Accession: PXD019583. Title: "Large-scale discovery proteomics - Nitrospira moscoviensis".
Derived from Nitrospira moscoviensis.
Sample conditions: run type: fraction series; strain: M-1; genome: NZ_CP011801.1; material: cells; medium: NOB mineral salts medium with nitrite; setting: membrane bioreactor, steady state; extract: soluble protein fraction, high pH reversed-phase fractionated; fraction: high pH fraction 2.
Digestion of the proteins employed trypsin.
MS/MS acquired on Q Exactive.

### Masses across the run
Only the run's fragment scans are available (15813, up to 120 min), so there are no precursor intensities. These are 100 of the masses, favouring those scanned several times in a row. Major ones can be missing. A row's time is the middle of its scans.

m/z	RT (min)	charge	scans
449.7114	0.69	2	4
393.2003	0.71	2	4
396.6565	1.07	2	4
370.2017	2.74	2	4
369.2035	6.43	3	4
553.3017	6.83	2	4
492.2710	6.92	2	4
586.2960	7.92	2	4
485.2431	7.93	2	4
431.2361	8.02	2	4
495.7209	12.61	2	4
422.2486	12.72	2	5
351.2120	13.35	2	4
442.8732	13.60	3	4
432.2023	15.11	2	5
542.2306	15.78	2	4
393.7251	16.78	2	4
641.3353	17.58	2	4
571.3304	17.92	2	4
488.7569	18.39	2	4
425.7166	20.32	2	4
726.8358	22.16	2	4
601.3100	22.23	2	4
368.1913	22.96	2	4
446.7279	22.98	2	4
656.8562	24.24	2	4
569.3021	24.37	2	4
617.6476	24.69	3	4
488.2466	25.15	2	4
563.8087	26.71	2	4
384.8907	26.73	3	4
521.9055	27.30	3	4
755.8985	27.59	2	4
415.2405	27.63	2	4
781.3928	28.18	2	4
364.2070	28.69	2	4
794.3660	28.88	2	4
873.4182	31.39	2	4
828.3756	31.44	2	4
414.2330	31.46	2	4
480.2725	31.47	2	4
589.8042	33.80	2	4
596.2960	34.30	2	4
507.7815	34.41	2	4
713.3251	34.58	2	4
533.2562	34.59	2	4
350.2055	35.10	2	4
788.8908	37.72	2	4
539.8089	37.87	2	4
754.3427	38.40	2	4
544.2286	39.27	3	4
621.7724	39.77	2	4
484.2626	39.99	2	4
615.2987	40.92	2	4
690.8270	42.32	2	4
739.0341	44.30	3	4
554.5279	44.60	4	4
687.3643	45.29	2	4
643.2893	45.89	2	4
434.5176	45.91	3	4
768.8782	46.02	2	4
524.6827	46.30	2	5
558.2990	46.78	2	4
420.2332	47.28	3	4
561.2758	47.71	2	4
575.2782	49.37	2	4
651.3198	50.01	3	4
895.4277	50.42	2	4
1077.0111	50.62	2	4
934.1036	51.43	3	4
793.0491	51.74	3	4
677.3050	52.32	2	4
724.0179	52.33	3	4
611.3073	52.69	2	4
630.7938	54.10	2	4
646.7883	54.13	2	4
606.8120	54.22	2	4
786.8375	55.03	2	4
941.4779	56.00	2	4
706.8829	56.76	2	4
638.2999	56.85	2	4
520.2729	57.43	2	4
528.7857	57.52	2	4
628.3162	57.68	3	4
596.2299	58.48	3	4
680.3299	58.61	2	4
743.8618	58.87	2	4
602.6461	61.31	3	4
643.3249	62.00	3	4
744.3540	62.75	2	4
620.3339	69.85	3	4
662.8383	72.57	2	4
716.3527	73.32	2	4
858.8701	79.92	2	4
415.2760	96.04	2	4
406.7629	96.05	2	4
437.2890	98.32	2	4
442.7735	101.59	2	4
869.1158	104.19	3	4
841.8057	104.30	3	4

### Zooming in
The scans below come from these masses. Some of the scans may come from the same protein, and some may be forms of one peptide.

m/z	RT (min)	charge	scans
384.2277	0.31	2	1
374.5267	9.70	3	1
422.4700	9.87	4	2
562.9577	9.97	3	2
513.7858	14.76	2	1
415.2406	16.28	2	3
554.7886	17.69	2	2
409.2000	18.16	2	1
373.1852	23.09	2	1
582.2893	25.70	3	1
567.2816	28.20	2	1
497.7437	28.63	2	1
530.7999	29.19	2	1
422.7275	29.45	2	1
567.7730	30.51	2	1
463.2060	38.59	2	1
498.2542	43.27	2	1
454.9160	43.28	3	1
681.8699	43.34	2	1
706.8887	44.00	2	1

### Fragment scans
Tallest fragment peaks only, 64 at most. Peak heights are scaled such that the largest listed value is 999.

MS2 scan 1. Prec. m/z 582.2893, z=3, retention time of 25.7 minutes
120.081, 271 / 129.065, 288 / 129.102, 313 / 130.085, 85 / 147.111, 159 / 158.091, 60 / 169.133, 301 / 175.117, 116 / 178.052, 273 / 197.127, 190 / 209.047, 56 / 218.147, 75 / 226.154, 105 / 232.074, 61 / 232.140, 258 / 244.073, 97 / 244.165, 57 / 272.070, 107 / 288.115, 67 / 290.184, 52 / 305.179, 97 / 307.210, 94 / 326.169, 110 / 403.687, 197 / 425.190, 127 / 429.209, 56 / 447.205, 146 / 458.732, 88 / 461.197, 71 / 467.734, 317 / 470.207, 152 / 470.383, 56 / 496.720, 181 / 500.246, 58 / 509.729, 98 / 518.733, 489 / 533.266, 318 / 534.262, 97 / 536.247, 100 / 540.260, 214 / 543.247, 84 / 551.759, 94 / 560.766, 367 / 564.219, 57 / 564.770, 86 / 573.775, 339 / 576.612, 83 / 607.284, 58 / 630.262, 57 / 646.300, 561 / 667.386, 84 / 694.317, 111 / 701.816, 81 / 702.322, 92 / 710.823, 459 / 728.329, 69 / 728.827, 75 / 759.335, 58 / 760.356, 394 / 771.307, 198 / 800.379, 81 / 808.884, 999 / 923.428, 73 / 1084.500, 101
Potential peptides:
#1 KPVEPDRFQDATEGR: secure
Explained peaks: 120.08 -> immonium F, 158.09 -> y1-NH3, 169.13 -> internal PV-CO, 175.12 -> y1, 197.13 -> internal PV, 226.15 -> b2, 232.14 -> y2, 288.12 -> internal DAT, 307.21 -> b3-H2O, 326.17 -> internal PVE, 533.27 -> y5, 540.26 -> y9 2+, 576.61 -> parent-NH3 3+, 646.30 -> y11 2+, 701.82 -> y12-H2O 2+, 702.32 -> y12-H2O 2+ 13C, 710.82 -> y12 2+, 759.34 -> internal PDRFQD, 760.36 -> y13 2+, 808.88 -> y14 2+

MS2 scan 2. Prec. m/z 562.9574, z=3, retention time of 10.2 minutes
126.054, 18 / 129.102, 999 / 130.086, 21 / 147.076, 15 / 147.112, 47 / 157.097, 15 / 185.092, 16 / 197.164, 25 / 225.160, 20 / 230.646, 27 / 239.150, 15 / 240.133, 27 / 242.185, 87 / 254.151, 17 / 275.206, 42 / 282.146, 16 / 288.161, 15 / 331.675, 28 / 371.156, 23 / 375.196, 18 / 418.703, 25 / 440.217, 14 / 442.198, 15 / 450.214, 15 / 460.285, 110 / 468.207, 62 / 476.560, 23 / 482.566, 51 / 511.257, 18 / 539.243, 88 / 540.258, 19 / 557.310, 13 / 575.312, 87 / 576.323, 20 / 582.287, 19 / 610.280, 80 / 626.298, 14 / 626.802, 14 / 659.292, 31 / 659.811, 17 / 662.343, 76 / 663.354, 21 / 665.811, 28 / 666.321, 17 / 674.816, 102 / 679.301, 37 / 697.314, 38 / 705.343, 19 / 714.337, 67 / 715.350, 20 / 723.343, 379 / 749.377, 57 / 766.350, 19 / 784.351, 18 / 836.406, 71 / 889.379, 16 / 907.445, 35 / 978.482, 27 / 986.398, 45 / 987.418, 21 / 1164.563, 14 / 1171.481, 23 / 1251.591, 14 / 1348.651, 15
Potential peptides:
#1 LKPPSGEAASSSN(deam)GQKK: secure
Explained peaks: 129.10 -> y1-H2O, 130.09 -> y1-NH3, 147.11 -> y1, 157.10 -> internal PS-CO, 185.09 -> internal PS, 225.16 -> b2-NH3, 230.65 -> y4 2+, 242.19 -> b2, 275.21 -> y2, 288.16 -> y5 2+, 331.68 -> y6 2+, 371.16 -> internal PSGE, 375.20 -> y7 2+, 418.70 -> y8 2+, 450.21 -> y14 3+, 460.29 -> y4, 468.21 -> internal PPSGE, 482.57 -> y15 3+, 539.24 -> internal PPSGEA, 575.31 -> y5, 626.30 -> y13 2+, 626.80 -> y13 2+ 13C, 662.34 -> y6, 665.81 -> y14-H2O 2+, 674.82 -> y14 2+, 714.34 -> y15-H2O 2+, 723.34 -> y15 2+, 749.38 -> y7, 836.41 -> y8, 907.45 -> y9, 978.48 -> y10

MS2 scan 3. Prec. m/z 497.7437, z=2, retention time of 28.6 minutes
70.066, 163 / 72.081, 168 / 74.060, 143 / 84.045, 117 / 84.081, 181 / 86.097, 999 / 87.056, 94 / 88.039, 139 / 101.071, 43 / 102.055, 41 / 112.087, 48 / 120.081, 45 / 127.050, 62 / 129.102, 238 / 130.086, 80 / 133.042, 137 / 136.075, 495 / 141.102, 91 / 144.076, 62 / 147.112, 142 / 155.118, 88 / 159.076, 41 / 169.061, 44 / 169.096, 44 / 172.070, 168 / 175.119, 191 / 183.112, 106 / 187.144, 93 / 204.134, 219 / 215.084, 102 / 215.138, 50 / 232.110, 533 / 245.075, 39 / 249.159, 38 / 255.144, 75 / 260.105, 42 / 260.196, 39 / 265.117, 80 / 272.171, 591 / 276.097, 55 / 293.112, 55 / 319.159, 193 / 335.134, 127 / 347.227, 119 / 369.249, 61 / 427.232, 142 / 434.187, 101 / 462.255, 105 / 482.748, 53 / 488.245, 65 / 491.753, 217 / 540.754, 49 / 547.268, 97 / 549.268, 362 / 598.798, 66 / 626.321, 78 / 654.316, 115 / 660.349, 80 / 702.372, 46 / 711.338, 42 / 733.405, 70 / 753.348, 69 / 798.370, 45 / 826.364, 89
Potential peptides:
#1 YELTPTDR: favoured
Explained peaks: 70.07 -> immonium P, 74.06 -> immonium T, 84.05 -> immonium E-H2O, 86.10 -> immonium L/I, 88.04 -> immonium D, 102.06 -> immonium E, 112.09 -> immonium R-NH3, 136.08 -> immonium Y, 175.12 -> y1, 265.12 -> a2, 293.11 -> b2, 488.25 -> y4, 702.37 -> y6

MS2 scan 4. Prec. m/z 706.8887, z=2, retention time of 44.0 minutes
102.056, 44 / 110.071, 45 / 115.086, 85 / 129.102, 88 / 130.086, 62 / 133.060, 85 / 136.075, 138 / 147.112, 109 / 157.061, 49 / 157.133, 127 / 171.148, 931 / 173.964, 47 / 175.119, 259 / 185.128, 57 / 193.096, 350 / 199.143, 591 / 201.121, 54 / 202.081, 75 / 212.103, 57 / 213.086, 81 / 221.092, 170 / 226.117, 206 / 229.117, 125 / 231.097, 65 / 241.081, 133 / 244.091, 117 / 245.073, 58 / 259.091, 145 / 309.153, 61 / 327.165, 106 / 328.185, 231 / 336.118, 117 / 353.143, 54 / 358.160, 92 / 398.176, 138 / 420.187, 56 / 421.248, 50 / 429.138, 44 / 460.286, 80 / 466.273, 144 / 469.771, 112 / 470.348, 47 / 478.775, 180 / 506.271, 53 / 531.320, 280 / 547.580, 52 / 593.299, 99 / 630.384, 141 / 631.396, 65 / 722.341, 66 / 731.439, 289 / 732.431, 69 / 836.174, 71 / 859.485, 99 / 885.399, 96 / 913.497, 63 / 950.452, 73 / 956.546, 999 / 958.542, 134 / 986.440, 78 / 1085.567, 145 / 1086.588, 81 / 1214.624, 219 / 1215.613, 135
Potential peptides:
#1 VVEEPQTVATAIR: secure
Explained peaks: 102.06 -> immonium E, 157.13 -> internal AI-CO, 171.15 -> a2, 175.12 -> y1, 185.13 -> internal AI, 199.14 -> b2, 201.12 -> internal TV, 226.12 -> internal PQ, 229.12 -> internal VE, 231.10 -> internal EE-CO, 241.08 -> internal EE-H2O, 259.09 -> internal EE, 309.15 -> internal PQT-H2O, 327.17 -> internal PQT, 328.19 -> b3, 358.16 -> internal VEE, 421.25 -> y8-H2O 2+, 460.29 -> y4, 469.77 -> y9-H2O 2+, 478.78 -> y9 2+, 531.32 -> y5, 630.38 -> y6, 731.44 -> y7, 859.49 -> y8, 956.55 -> y9, 1085.57 -> y10, 1214.62 -> y11

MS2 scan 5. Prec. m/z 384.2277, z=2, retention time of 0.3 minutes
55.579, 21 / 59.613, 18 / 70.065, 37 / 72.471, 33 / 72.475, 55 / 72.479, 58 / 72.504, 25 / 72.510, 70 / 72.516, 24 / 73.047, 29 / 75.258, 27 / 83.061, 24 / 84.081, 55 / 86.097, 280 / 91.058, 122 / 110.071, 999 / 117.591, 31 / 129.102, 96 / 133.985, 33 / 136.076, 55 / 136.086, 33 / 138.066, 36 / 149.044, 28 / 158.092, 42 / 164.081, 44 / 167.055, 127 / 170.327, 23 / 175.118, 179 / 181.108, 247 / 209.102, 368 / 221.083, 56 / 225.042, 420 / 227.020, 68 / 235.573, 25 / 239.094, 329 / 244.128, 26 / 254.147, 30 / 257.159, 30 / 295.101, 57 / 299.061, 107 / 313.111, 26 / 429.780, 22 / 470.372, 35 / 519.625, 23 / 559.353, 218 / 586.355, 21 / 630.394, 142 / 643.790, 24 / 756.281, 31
Potential peptides:
#1 HATAIVR: probable
Explained peaks: 86.10 -> immonium L/I, 110.07 -> immonium H, 158.09 -> y1-NH3, 175.12 -> y1, 181.11 -> a2, 209.10 -> b2, 244.13 -> internal ATA, 257.16 -> y2-NH3, 559.35 -> y5, 630.39 -> y6

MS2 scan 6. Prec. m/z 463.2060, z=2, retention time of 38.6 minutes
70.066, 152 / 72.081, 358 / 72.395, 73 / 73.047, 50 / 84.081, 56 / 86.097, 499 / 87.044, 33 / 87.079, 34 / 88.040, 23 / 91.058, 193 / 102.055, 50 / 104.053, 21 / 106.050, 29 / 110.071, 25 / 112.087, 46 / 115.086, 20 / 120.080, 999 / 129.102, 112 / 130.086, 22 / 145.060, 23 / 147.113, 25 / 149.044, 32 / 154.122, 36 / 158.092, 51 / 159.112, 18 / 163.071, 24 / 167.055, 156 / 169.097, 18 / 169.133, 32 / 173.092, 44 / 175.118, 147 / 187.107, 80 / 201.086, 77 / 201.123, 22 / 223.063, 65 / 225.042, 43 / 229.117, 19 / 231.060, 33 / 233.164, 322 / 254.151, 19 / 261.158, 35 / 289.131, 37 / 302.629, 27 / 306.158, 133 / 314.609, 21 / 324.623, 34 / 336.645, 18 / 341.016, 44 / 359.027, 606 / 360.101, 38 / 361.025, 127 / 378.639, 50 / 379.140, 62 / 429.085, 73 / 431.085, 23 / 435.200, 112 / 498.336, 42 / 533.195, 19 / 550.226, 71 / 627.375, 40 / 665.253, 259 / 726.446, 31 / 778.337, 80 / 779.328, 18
Potential peptides:
#1 FLDDEMR: secure
Explained peaks: 86.10 -> immonium L/I, 88.04 -> immonium D, 102.06 -> immonium E, 104.05 -> immonium M, 112.09 -> immonium R-NH3, 120.08 -> immonium F, 158.09 -> y1-NH3, 175.12 -> y1, 201.12 -> internal LD-CO, 229.12 -> internal LD, 231.06 -> internal DD, 233.16 -> a2, 261.16 -> b2, 289.13 -> y2-NH3, 306.16 -> y2, 360.10 -> internal DDE, 435.20 -> y3, 533.20 -> y4-NH3, 550.23 -> y4, 665.25 -> y5, 778.34 -> y6

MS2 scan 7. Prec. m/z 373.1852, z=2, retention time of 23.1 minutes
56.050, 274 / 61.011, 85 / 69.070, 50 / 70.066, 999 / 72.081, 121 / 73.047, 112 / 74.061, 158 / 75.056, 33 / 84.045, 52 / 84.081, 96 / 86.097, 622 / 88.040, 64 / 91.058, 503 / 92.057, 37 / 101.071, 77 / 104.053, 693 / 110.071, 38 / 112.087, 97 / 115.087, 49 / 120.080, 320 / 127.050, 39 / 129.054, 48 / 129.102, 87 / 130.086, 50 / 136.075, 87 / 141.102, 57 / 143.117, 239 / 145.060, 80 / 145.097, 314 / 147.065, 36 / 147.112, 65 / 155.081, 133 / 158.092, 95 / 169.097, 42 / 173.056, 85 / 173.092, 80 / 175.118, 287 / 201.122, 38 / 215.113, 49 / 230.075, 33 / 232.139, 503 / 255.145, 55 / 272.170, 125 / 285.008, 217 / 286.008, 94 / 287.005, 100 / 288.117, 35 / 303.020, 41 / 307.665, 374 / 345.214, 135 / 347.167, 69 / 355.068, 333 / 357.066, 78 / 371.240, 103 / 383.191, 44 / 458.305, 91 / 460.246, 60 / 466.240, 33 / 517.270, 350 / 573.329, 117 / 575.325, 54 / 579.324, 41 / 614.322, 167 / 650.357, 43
Potential peptides:
#1 MPGIDGR: secure
Explained peaks: 70.07 -> immonium P, 86.10 -> immonium L/I, 88.04 -> immonium D, 104.05 -> immonium M, 112.09 -> immonium R-NH3, 145.06 -> internal DG-CO, 155.08 -> internal PG, 158.09 -> y1-NH3, 173.06 -> internal DG, 175.12 -> y1, 215.11 -> y2-NH3, 232.14 -> y2, 307.67 -> y6 2+, 347.17 -> y3, 383.19 -> internal PGID, 460.25 -> y4, 517.27 -> y5, 614.32 -> y6

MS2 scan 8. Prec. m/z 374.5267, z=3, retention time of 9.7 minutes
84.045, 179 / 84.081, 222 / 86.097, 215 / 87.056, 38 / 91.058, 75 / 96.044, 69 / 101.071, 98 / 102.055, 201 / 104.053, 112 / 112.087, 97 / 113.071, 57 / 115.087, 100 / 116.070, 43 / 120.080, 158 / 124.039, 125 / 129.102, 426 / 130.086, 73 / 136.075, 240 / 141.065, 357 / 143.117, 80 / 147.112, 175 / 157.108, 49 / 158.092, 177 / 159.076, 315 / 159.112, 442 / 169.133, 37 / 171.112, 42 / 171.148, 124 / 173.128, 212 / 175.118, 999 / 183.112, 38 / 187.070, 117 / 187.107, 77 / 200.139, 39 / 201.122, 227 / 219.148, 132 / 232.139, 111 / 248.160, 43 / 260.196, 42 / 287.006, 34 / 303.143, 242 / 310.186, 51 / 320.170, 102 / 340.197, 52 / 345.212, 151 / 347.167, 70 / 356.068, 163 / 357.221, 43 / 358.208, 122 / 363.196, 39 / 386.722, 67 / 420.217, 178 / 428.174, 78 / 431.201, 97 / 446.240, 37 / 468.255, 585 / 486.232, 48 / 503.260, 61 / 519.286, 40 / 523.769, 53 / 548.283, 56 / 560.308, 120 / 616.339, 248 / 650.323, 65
Potential peptides:
#1 GEYRPVGSTR: secure
Explained peaks: 84.05 -> immonium E-H2O, 102.06 -> immonium E, 112.09 -> immonium R-NH3, 136.08 -> immonium Y, 157.11 -> y1-H2O, 158.09 -> y1-NH3, 159.08 -> a2, 175.12 -> y1, 187.07 -> b2, 363.20 -> y3, 386.72 -> y7 2+, 420.22 -> y4, 468.26 -> y8 2+, 519.29 -> y5, 523.77 -> y9-H2O 2+, 616.34 -> y6

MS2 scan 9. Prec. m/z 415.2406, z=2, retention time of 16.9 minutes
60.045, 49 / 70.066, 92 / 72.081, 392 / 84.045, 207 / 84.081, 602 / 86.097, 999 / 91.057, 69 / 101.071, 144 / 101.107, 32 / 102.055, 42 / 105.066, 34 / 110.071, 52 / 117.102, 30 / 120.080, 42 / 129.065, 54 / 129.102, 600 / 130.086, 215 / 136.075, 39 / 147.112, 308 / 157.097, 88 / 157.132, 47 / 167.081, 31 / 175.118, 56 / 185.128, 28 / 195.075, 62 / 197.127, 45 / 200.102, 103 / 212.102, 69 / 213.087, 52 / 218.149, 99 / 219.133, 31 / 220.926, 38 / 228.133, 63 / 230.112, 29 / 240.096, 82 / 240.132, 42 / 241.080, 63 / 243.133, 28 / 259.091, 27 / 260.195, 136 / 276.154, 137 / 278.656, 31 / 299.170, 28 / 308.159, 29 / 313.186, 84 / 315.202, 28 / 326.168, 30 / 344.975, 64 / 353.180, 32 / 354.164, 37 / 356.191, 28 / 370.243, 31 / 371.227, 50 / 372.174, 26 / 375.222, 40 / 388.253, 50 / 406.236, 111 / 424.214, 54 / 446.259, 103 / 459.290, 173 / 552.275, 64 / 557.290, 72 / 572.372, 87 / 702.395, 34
Potential peptides:
#1 QEIAQLK: secure
Explained peaks: 84.05 -> immonium E-H2O, 84.08 -> immonium K-NH3, 86.10 -> immonium L/I, 101.07 -> a1, 101.11 -> immonium K, 102.06 -> immonium E, 129.10 -> y1-H2O, 130.09 -> y1-NH3, 147.11 -> y1, 230.11 -> a2, 240.10 -> b2-H2O, 241.08 -> b2-NH3, 260.20 -> y2, 313.19 -> internal IAQ, 353.18 -> b3-H2O, 354.16 -> b3-NH3, 370.24 -> y3-H2O, 371.23 -> y3-NH3, 388.25 -> y3, 406.24 -> parent-H2O 2+, 424.21 -> b4-H2O, 459.29 -> y4, 552.28 -> b5-H2O, 572.37 -> y5

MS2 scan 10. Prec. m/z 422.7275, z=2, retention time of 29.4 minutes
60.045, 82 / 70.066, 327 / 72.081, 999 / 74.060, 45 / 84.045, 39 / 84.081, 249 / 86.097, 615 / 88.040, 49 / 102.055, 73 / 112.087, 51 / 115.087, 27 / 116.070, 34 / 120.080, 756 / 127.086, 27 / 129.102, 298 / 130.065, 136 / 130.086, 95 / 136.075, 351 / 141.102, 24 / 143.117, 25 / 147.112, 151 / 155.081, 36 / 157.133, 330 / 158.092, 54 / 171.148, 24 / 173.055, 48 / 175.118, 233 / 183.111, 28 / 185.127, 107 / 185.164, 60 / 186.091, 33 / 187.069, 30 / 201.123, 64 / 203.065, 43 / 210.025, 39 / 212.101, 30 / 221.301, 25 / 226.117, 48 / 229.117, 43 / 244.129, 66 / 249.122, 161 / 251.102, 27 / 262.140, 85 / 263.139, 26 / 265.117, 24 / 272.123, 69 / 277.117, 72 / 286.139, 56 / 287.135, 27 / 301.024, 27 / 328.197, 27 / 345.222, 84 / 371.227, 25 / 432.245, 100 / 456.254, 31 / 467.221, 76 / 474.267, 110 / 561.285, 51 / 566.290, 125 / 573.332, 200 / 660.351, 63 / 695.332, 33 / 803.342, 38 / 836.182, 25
Potential peptides:
#1 DGVVEGLR: secure
Explained peaks: 72.08 -> immonium V, 84.05 -> immonium E-H2O, 86.10 -> immonium L/I, 88.04 -> a1, 102.06 -> immonium E, 112.09 -> immonium R-NH3, 158.09 -> y1-NH3, 173.06 -> b2, 175.12 -> y1, 244.13 -> a3, 272.12 -> b3, 286.14 -> internal VEG, 328.20 -> y3-NH3, 345.22 -> y3, 456.25 -> y4-H2O, 474.27 -> y4, 573.33 -> y5

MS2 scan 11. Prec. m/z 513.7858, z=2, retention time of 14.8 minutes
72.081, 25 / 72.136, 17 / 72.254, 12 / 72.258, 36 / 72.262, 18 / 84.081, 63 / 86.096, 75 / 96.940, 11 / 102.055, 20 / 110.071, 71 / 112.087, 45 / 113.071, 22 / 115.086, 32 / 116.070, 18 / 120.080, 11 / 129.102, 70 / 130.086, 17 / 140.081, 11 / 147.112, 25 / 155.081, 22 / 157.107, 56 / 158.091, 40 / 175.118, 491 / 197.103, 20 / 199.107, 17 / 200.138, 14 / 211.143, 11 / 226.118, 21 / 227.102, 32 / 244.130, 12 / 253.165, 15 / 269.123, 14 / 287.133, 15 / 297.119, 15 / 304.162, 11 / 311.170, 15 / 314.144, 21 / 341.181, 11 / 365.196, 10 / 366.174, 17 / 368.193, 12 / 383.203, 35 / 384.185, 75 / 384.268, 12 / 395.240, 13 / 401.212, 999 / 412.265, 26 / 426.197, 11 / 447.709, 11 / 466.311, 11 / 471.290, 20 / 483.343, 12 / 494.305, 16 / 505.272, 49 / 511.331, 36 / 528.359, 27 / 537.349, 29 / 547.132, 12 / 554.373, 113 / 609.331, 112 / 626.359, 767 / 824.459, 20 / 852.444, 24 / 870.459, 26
Potential peptides:
#1 RGVVVDPER: secure
Explained peaks: 72.08 -> immonium V, 102.06 -> immonium E, 112.09 -> immonium R-NH3, 157.11 -> y1-H2O, 158.09 -> y1-NH3, 175.12 -> y1, 197.10 -> b2-NH3, 199.11 -> internal PE-CO, 227.10 -> internal PE, 287.13 -> y2-NH3, 304.16 -> y2, 383.20 -> y3-H2O, 384.19 -> y3-NH3, 384.27 -> a4, 395.24 -> b4-NH3, 401.21 -> y3, 412.27 -> b4, 494.31 -> b5-NH3, 505.27 -> parent-NH3 2+, 511.33 -> b5, 609.33 -> b6-NH3, 626.36 -> b6, 824.46 -> a8, 852.44 -> b8, 870.46 -> y8

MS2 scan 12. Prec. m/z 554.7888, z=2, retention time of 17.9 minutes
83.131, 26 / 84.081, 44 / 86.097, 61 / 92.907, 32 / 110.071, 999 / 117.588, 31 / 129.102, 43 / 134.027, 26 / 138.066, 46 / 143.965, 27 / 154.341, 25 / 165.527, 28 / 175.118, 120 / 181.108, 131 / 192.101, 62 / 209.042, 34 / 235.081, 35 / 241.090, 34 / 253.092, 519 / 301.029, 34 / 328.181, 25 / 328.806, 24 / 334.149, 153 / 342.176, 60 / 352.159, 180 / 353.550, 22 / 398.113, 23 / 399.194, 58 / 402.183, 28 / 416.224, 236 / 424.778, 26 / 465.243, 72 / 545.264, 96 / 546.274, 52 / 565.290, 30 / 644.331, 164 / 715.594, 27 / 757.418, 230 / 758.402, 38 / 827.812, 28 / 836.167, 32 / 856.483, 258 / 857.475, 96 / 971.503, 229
Potential peptides:
#1 HDVIVEGPSR: secure
Explained peaks: 86.10 -> immonium L/I, 110.07 -> immonium H, 175.12 -> y1, 235.08 -> b2-H2O, 253.09 -> b2, 334.15 -> b3-H2O, 342.18 -> y3-NH3, 352.16 -> b3, 399.19 -> y4-NH3, 416.22 -> y4, 465.24 -> b4, 545.26 -> y5, 546.27 -> parent-NH3 2+, 644.33 -> y6, 757.42 -> y7, 856.48 -> y8, 971.50 -> y9

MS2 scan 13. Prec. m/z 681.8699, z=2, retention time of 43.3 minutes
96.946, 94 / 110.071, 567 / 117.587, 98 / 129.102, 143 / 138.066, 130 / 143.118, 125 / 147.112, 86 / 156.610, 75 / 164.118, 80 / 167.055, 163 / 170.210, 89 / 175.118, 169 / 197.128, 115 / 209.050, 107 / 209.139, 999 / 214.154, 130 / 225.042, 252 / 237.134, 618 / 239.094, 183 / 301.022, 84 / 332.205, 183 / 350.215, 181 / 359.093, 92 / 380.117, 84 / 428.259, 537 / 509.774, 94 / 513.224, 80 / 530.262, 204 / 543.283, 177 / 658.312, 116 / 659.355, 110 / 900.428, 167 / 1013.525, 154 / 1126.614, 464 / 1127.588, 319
Potential peptides:
#1 HVLIIEDDGPVR: secure
Explained peaks: 110.07 -> immonium H, 175.12 -> y1, 197.13 -> internal PV, 209.14 -> a2, 237.13 -> b2, 332.21 -> b3-H2O, 350.22 -> b3, 428.26 -> y4, 543.28 -> y5, 658.31 -> y6, 900.43 -> y8, 1013.53 -> y9, 1126.61 -> y10

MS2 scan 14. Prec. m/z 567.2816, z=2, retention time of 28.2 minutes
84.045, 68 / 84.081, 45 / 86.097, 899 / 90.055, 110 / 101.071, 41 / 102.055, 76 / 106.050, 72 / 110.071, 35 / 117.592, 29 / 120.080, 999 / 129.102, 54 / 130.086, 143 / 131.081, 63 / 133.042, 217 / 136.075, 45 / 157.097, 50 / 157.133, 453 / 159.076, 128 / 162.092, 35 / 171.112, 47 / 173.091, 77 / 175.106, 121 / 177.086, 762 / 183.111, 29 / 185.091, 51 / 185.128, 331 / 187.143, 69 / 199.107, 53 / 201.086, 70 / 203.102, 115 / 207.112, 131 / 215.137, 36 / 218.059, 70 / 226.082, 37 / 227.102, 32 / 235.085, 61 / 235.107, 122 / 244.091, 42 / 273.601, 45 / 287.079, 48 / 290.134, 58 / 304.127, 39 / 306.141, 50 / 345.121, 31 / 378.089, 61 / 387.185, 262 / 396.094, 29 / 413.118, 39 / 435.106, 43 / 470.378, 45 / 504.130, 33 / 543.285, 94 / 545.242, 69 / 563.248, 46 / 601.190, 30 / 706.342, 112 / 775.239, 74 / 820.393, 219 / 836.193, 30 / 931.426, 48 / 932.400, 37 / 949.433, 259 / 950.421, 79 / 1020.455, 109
Potential peptides:
#1 LAENYRPPSS: secure
Explained peaks: 84.05 -> immonium E-H2O, 86.10 -> immonium L/I, 102.06 -> immonium E, 106.05 -> y1, 136.08 -> immonium Y, 157.13 -> a2, 185.13 -> b2, 290.13 -> y3, 387.19 -> y4, 543.29 -> y5, 706.34 -> y6, 820.39 -> y7, 931.43 -> y8-H2O, 932.40 -> y8-NH3, 949.43 -> y8, 1020.46 -> y9

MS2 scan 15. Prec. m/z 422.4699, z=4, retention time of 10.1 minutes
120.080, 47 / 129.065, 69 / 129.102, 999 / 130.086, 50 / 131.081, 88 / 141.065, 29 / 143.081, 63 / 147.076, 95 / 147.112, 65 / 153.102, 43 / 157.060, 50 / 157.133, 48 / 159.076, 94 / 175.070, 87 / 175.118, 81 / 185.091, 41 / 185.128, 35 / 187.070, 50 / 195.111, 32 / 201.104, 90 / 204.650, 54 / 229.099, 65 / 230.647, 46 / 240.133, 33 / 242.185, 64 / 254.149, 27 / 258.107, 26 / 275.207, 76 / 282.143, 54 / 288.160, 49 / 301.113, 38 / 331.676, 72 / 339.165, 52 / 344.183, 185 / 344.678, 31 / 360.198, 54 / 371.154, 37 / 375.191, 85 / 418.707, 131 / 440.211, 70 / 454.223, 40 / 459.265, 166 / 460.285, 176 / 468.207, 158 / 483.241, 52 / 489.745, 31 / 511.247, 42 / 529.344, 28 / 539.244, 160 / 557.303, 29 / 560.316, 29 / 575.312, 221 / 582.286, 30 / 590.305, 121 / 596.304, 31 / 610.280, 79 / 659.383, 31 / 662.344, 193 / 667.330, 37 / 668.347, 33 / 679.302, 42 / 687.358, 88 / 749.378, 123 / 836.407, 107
The same neutral mass as scan 2, at another charge and at about the same time. The peaks in common include scan 2's y5, y5 2+, y6, y6 2+, y7, y7 2+, y8 and y8 2+.
Potential peptides:
#1 LKPPSGEAASSSN(deam)GQKK: secure
Explained peaks: 129.10 -> y1-H2O, 130.09 -> y1-NH3, 147.11 -> y1, 230.65 -> y4 2+, 242.19 -> b2, 258.11 -> internal GEA, 275.21 -> y2, 282.14 -> internal PPS, 288.16 -> y5 2+, 301.11 -> internal N(deam)GQ, 331.68 -> y6 2+, 339.17 -> internal PPSG, 371.15 -> internal PSGE, 375.19 -> y7 2+, 418.71 -> y8 2+, 454.22 -> y9 2+, 460.29 -> y4, 468.21 -> internal PPSGE, 489.75 -> y10 2+, 539.24 -> internal PPSGEA, 575.31 -> y5, 662.34 -> y6, 749.38 -> y7, 836.41 -> y8

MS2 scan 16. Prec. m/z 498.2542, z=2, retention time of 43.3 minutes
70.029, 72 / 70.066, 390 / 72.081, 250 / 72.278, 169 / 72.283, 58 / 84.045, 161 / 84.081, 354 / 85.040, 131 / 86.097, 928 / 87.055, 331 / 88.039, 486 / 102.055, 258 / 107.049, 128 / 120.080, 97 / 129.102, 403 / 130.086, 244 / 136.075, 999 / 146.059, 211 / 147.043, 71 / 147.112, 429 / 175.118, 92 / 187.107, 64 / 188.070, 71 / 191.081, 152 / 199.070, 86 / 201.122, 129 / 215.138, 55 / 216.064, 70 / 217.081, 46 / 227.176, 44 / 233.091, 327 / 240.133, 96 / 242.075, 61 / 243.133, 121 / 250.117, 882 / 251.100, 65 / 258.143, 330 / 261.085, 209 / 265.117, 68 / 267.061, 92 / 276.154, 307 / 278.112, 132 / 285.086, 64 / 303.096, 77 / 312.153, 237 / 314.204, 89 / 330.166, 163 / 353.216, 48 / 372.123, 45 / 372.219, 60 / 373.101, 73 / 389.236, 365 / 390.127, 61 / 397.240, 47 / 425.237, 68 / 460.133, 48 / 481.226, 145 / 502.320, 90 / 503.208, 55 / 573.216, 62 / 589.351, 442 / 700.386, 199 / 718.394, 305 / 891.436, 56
Potential peptides:
#1 NYESLLEK: secure
Explained peaks: 84.05 -> immonium E-H2O, 84.08 -> immonium K-NH3, 86.10 -> immonium L/I, 87.06 -> a1, 102.06 -> immonium E, 129.10 -> y1-H2O, 130.09 -> y1-NH3, 136.08 -> immonium Y, 147.11 -> y1, 199.07 -> internal ES-H2O, 201.12 -> internal SL, 215.14 -> internal LE-CO, 217.08 -> internal ES, 227.18 -> internal LL, 243.13 -> internal LE, 250.12 -> a2, 258.14 -> y2-H2O, 261.09 -> b2-NH3, 276.15 -> y2, 278.11 -> b2, 312.15 -> internal ESL-H2O, 314.20 -> internal SLL, 330.17 -> internal ESL, 389.24 -> y3, 390.13 -> b3-NH3, 502.32 -> y4, 589.35 -> y5, 700.39 -> y6-H2O, 718.39 -> y6

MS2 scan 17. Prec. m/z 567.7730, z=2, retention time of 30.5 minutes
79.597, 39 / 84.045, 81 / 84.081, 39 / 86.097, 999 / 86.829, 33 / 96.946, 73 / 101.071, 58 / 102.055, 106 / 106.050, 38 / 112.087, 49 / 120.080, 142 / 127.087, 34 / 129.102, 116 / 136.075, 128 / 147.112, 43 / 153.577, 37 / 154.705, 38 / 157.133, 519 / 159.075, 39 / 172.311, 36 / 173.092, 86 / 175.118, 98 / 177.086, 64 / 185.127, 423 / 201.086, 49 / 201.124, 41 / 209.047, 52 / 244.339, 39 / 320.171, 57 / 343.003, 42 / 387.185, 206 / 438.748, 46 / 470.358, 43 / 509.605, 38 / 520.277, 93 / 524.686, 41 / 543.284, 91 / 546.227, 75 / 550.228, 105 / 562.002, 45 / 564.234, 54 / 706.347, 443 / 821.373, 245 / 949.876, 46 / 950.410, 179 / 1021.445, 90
Against scan 14, this peptide measures about 0.98 Da heavier. Shared peaks include scan 14's b2, y1, y4, y5 and y6. Moved by the same mass: that scan's y7 to 821.37, y8 to 950.41, y9 to 1021.45.
Potential peptides:
#1 LAEN(deam)YRPPSS: secure
Explained peaks: 84.05 -> immonium E-H2O, 86.10 -> immonium L/I, 102.06 -> immonium E, 106.05 -> y1, 112.09 -> immonium R-NH3, 136.08 -> immonium Y, 157.13 -> a2, 173.09 -> internal AE-CO, 185.13 -> b2, 201.09 -> internal AE, 320.17 -> internal YR, 387.19 -> y4, 543.28 -> y5, 564.23 -> internal EN(deam)YR, 706.35 -> y6, 821.37 -> y7, 950.41 -> y8, 1021.45 -> y9

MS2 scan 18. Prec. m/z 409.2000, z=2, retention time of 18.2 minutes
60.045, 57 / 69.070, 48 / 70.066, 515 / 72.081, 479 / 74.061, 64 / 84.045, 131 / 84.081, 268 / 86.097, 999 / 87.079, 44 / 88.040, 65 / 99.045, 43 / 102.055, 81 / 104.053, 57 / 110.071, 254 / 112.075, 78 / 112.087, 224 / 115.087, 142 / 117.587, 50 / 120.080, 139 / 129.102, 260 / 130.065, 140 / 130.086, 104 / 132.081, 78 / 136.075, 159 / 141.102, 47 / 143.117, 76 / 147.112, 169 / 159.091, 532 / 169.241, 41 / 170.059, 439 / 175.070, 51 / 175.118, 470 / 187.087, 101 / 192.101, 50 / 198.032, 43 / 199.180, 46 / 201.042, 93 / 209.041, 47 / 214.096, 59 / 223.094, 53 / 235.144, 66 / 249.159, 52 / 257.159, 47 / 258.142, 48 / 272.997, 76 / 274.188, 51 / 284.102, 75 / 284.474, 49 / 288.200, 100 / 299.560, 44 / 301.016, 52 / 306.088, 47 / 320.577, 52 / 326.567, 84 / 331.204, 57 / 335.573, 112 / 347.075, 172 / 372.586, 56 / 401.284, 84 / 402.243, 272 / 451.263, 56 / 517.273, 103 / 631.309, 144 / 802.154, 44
Potential peptides:
#1 WNDAGVR: secure
Explained peaks: 72.08 -> immonium V, 88.04 -> immonium D, 112.09 -> immonium R-NH3, 159.09 -> immonium W, 175.12 -> y1, 257.16 -> y2-NH3, 274.19 -> y2, 284.10 -> b2-NH3, 331.20 -> y3, 402.24 -> y4, 517.27 -> y5, 631.31 -> y6

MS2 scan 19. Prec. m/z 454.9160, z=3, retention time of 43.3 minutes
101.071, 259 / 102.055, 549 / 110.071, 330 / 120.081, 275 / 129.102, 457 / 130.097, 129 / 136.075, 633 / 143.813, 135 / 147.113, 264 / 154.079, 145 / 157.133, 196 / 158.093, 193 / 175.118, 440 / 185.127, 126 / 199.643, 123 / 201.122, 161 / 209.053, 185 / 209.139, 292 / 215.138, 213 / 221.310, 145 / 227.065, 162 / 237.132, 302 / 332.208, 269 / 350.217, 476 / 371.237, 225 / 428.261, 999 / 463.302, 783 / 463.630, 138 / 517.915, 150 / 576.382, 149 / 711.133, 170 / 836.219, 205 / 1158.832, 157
The same neutral mass as scan 13, in a different charge state and at about the same time. The peaks in common include scan 13's b2, b3, y1 and y4.
Potential peptides:
#1 HVLIIEDDGPVR: secure
Explained peaks: 102.06 -> immonium E, 110.07 -> immonium H, 158.09 -> y1-NH3, 175.12 -> y1, 209.14 -> a2, 237.13 -> b2, 332.21 -> b3-H2O, 350.22 -> b3, 371.24 -> y3, 428.26 -> y4, 463.30 -> b4, 576.38 -> b5

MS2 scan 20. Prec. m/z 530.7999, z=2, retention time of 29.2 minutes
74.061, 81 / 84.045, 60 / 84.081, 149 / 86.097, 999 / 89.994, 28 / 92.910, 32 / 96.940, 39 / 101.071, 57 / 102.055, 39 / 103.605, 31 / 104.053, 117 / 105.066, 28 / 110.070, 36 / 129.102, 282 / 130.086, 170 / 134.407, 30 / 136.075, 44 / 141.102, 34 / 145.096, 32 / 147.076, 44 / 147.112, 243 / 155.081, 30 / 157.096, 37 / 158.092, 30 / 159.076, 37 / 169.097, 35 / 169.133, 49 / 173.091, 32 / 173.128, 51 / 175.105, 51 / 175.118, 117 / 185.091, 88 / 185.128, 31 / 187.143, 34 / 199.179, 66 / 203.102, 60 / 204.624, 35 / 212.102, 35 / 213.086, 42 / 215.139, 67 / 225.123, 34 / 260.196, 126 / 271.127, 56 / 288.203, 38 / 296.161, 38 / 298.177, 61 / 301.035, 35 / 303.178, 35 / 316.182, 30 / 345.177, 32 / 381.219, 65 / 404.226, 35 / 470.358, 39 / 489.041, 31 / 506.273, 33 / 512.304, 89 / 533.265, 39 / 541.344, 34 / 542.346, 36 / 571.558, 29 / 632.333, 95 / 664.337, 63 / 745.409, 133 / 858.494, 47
Potential peptides:
#1 TTILVETQR: secure
Explained peaks: 74.06 -> a1, 84.05 -> immonium E-H2O, 86.10 -> immonium L/I, 101.07 -> immonium Q, 102.06 -> immonium E, 158.09 -> y1-NH3, 175.11 -> a2, 175.12 -> y1, 185.09 -> b2-H2O, 203.10 -> b2, 298.18 -> b3-H2O, 303.18 -> y2, 316.18 -> b3, 404.23 -> y3, 533.27 -> y4, 632.33 -> y5, 745.41 -> y6, 858.49 -> y7

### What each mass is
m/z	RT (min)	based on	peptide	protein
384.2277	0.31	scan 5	HATAIVR	glyS
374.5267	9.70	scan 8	GEYRPVGSTR	zraR
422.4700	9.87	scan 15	LKPPSGEAASSSN(deam)GQKK	Putative regulatory protein FmdB zinc ribbon domain-containing protein (A0A0K2GD03)
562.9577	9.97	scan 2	LKPPSGEAASSSN(deam)GQKK	Putative regulatory protein FmdB zinc ribbon domain-containing protein (A0A0K2GD03)
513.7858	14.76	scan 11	RGVVVDPER	glyS
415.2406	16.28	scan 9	QEIAQLK	non-specific protein-tyrosine kinase (A0A0K2GFR4)
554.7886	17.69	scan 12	HDVIVEGPSR	zraR
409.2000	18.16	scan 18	WNDAGVR	glyS
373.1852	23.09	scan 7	MPGIDGR	zraR
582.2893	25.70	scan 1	KPVEPDRFQDATEGR	glyS
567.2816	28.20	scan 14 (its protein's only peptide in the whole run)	LAENYRPPSS	Putative Fe(2+)-trafficking protein YggX (A0A0K2GB59) (rests on one peptide)
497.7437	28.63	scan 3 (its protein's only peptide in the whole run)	YELTPTDR (uncertain)	Uncharacterized protein (A0A0K2GCR6), if the peptide is right (rests on one peptide)
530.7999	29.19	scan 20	TTILVETQR	non-specific protein-tyrosine kinase (A0A0K2GFR4)
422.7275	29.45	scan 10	DGVVEGLR	non-specific protein-tyrosine kinase (A0A0K2GFR4)
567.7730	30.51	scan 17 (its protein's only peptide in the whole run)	LAEN(deam)YRPPSS	Putative Fe(2+)-trafficking protein YggX (A0A0K2GB59) (rests on one peptide)
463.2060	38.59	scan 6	FLDDEMR	non-specific protein-tyrosine kinase (A0A0K2GFR4)
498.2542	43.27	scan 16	NYESLLEK	non-specific protein-tyrosine kinase (A0A0K2GFR4)
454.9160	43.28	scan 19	HVLIIEDDGPVR	Response regulatory domain-containing protein (A0A0K2GH57)
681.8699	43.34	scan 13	HVLIIEDDGPVR	Response regulatory domain-containing protein (A0A0K2GH57)
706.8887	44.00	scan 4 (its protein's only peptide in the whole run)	VVEEPQTVATAIR	thrC (rests on one peptide)

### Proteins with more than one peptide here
- Scans 1, 5, 11 and 18: 4 peptides of Glycine--tRNA ligase beta subunit (glyS, A0A0K2GG37). These scans cover residues 180-186, 243-251, 518-524 and 643-657 of its 736 residues.
- Scans 6, 9, 10, 16 and 20: 5 peptides of non-specific protein-tyrosine kinase (NITMOv2_3413, A0A0K2GFR4). These scans cover residues 48-56, 107-114, 174-180, 318-324 and 419-426 of its 802 residues.
- Scans 7, 8 and 12: 3 peptides of Transcriptional regulatory protein ZraR (zraR, A0A0K2GBJ1). These scans cover residues 54-60, 137-146 and 260-269 of its 445 residues.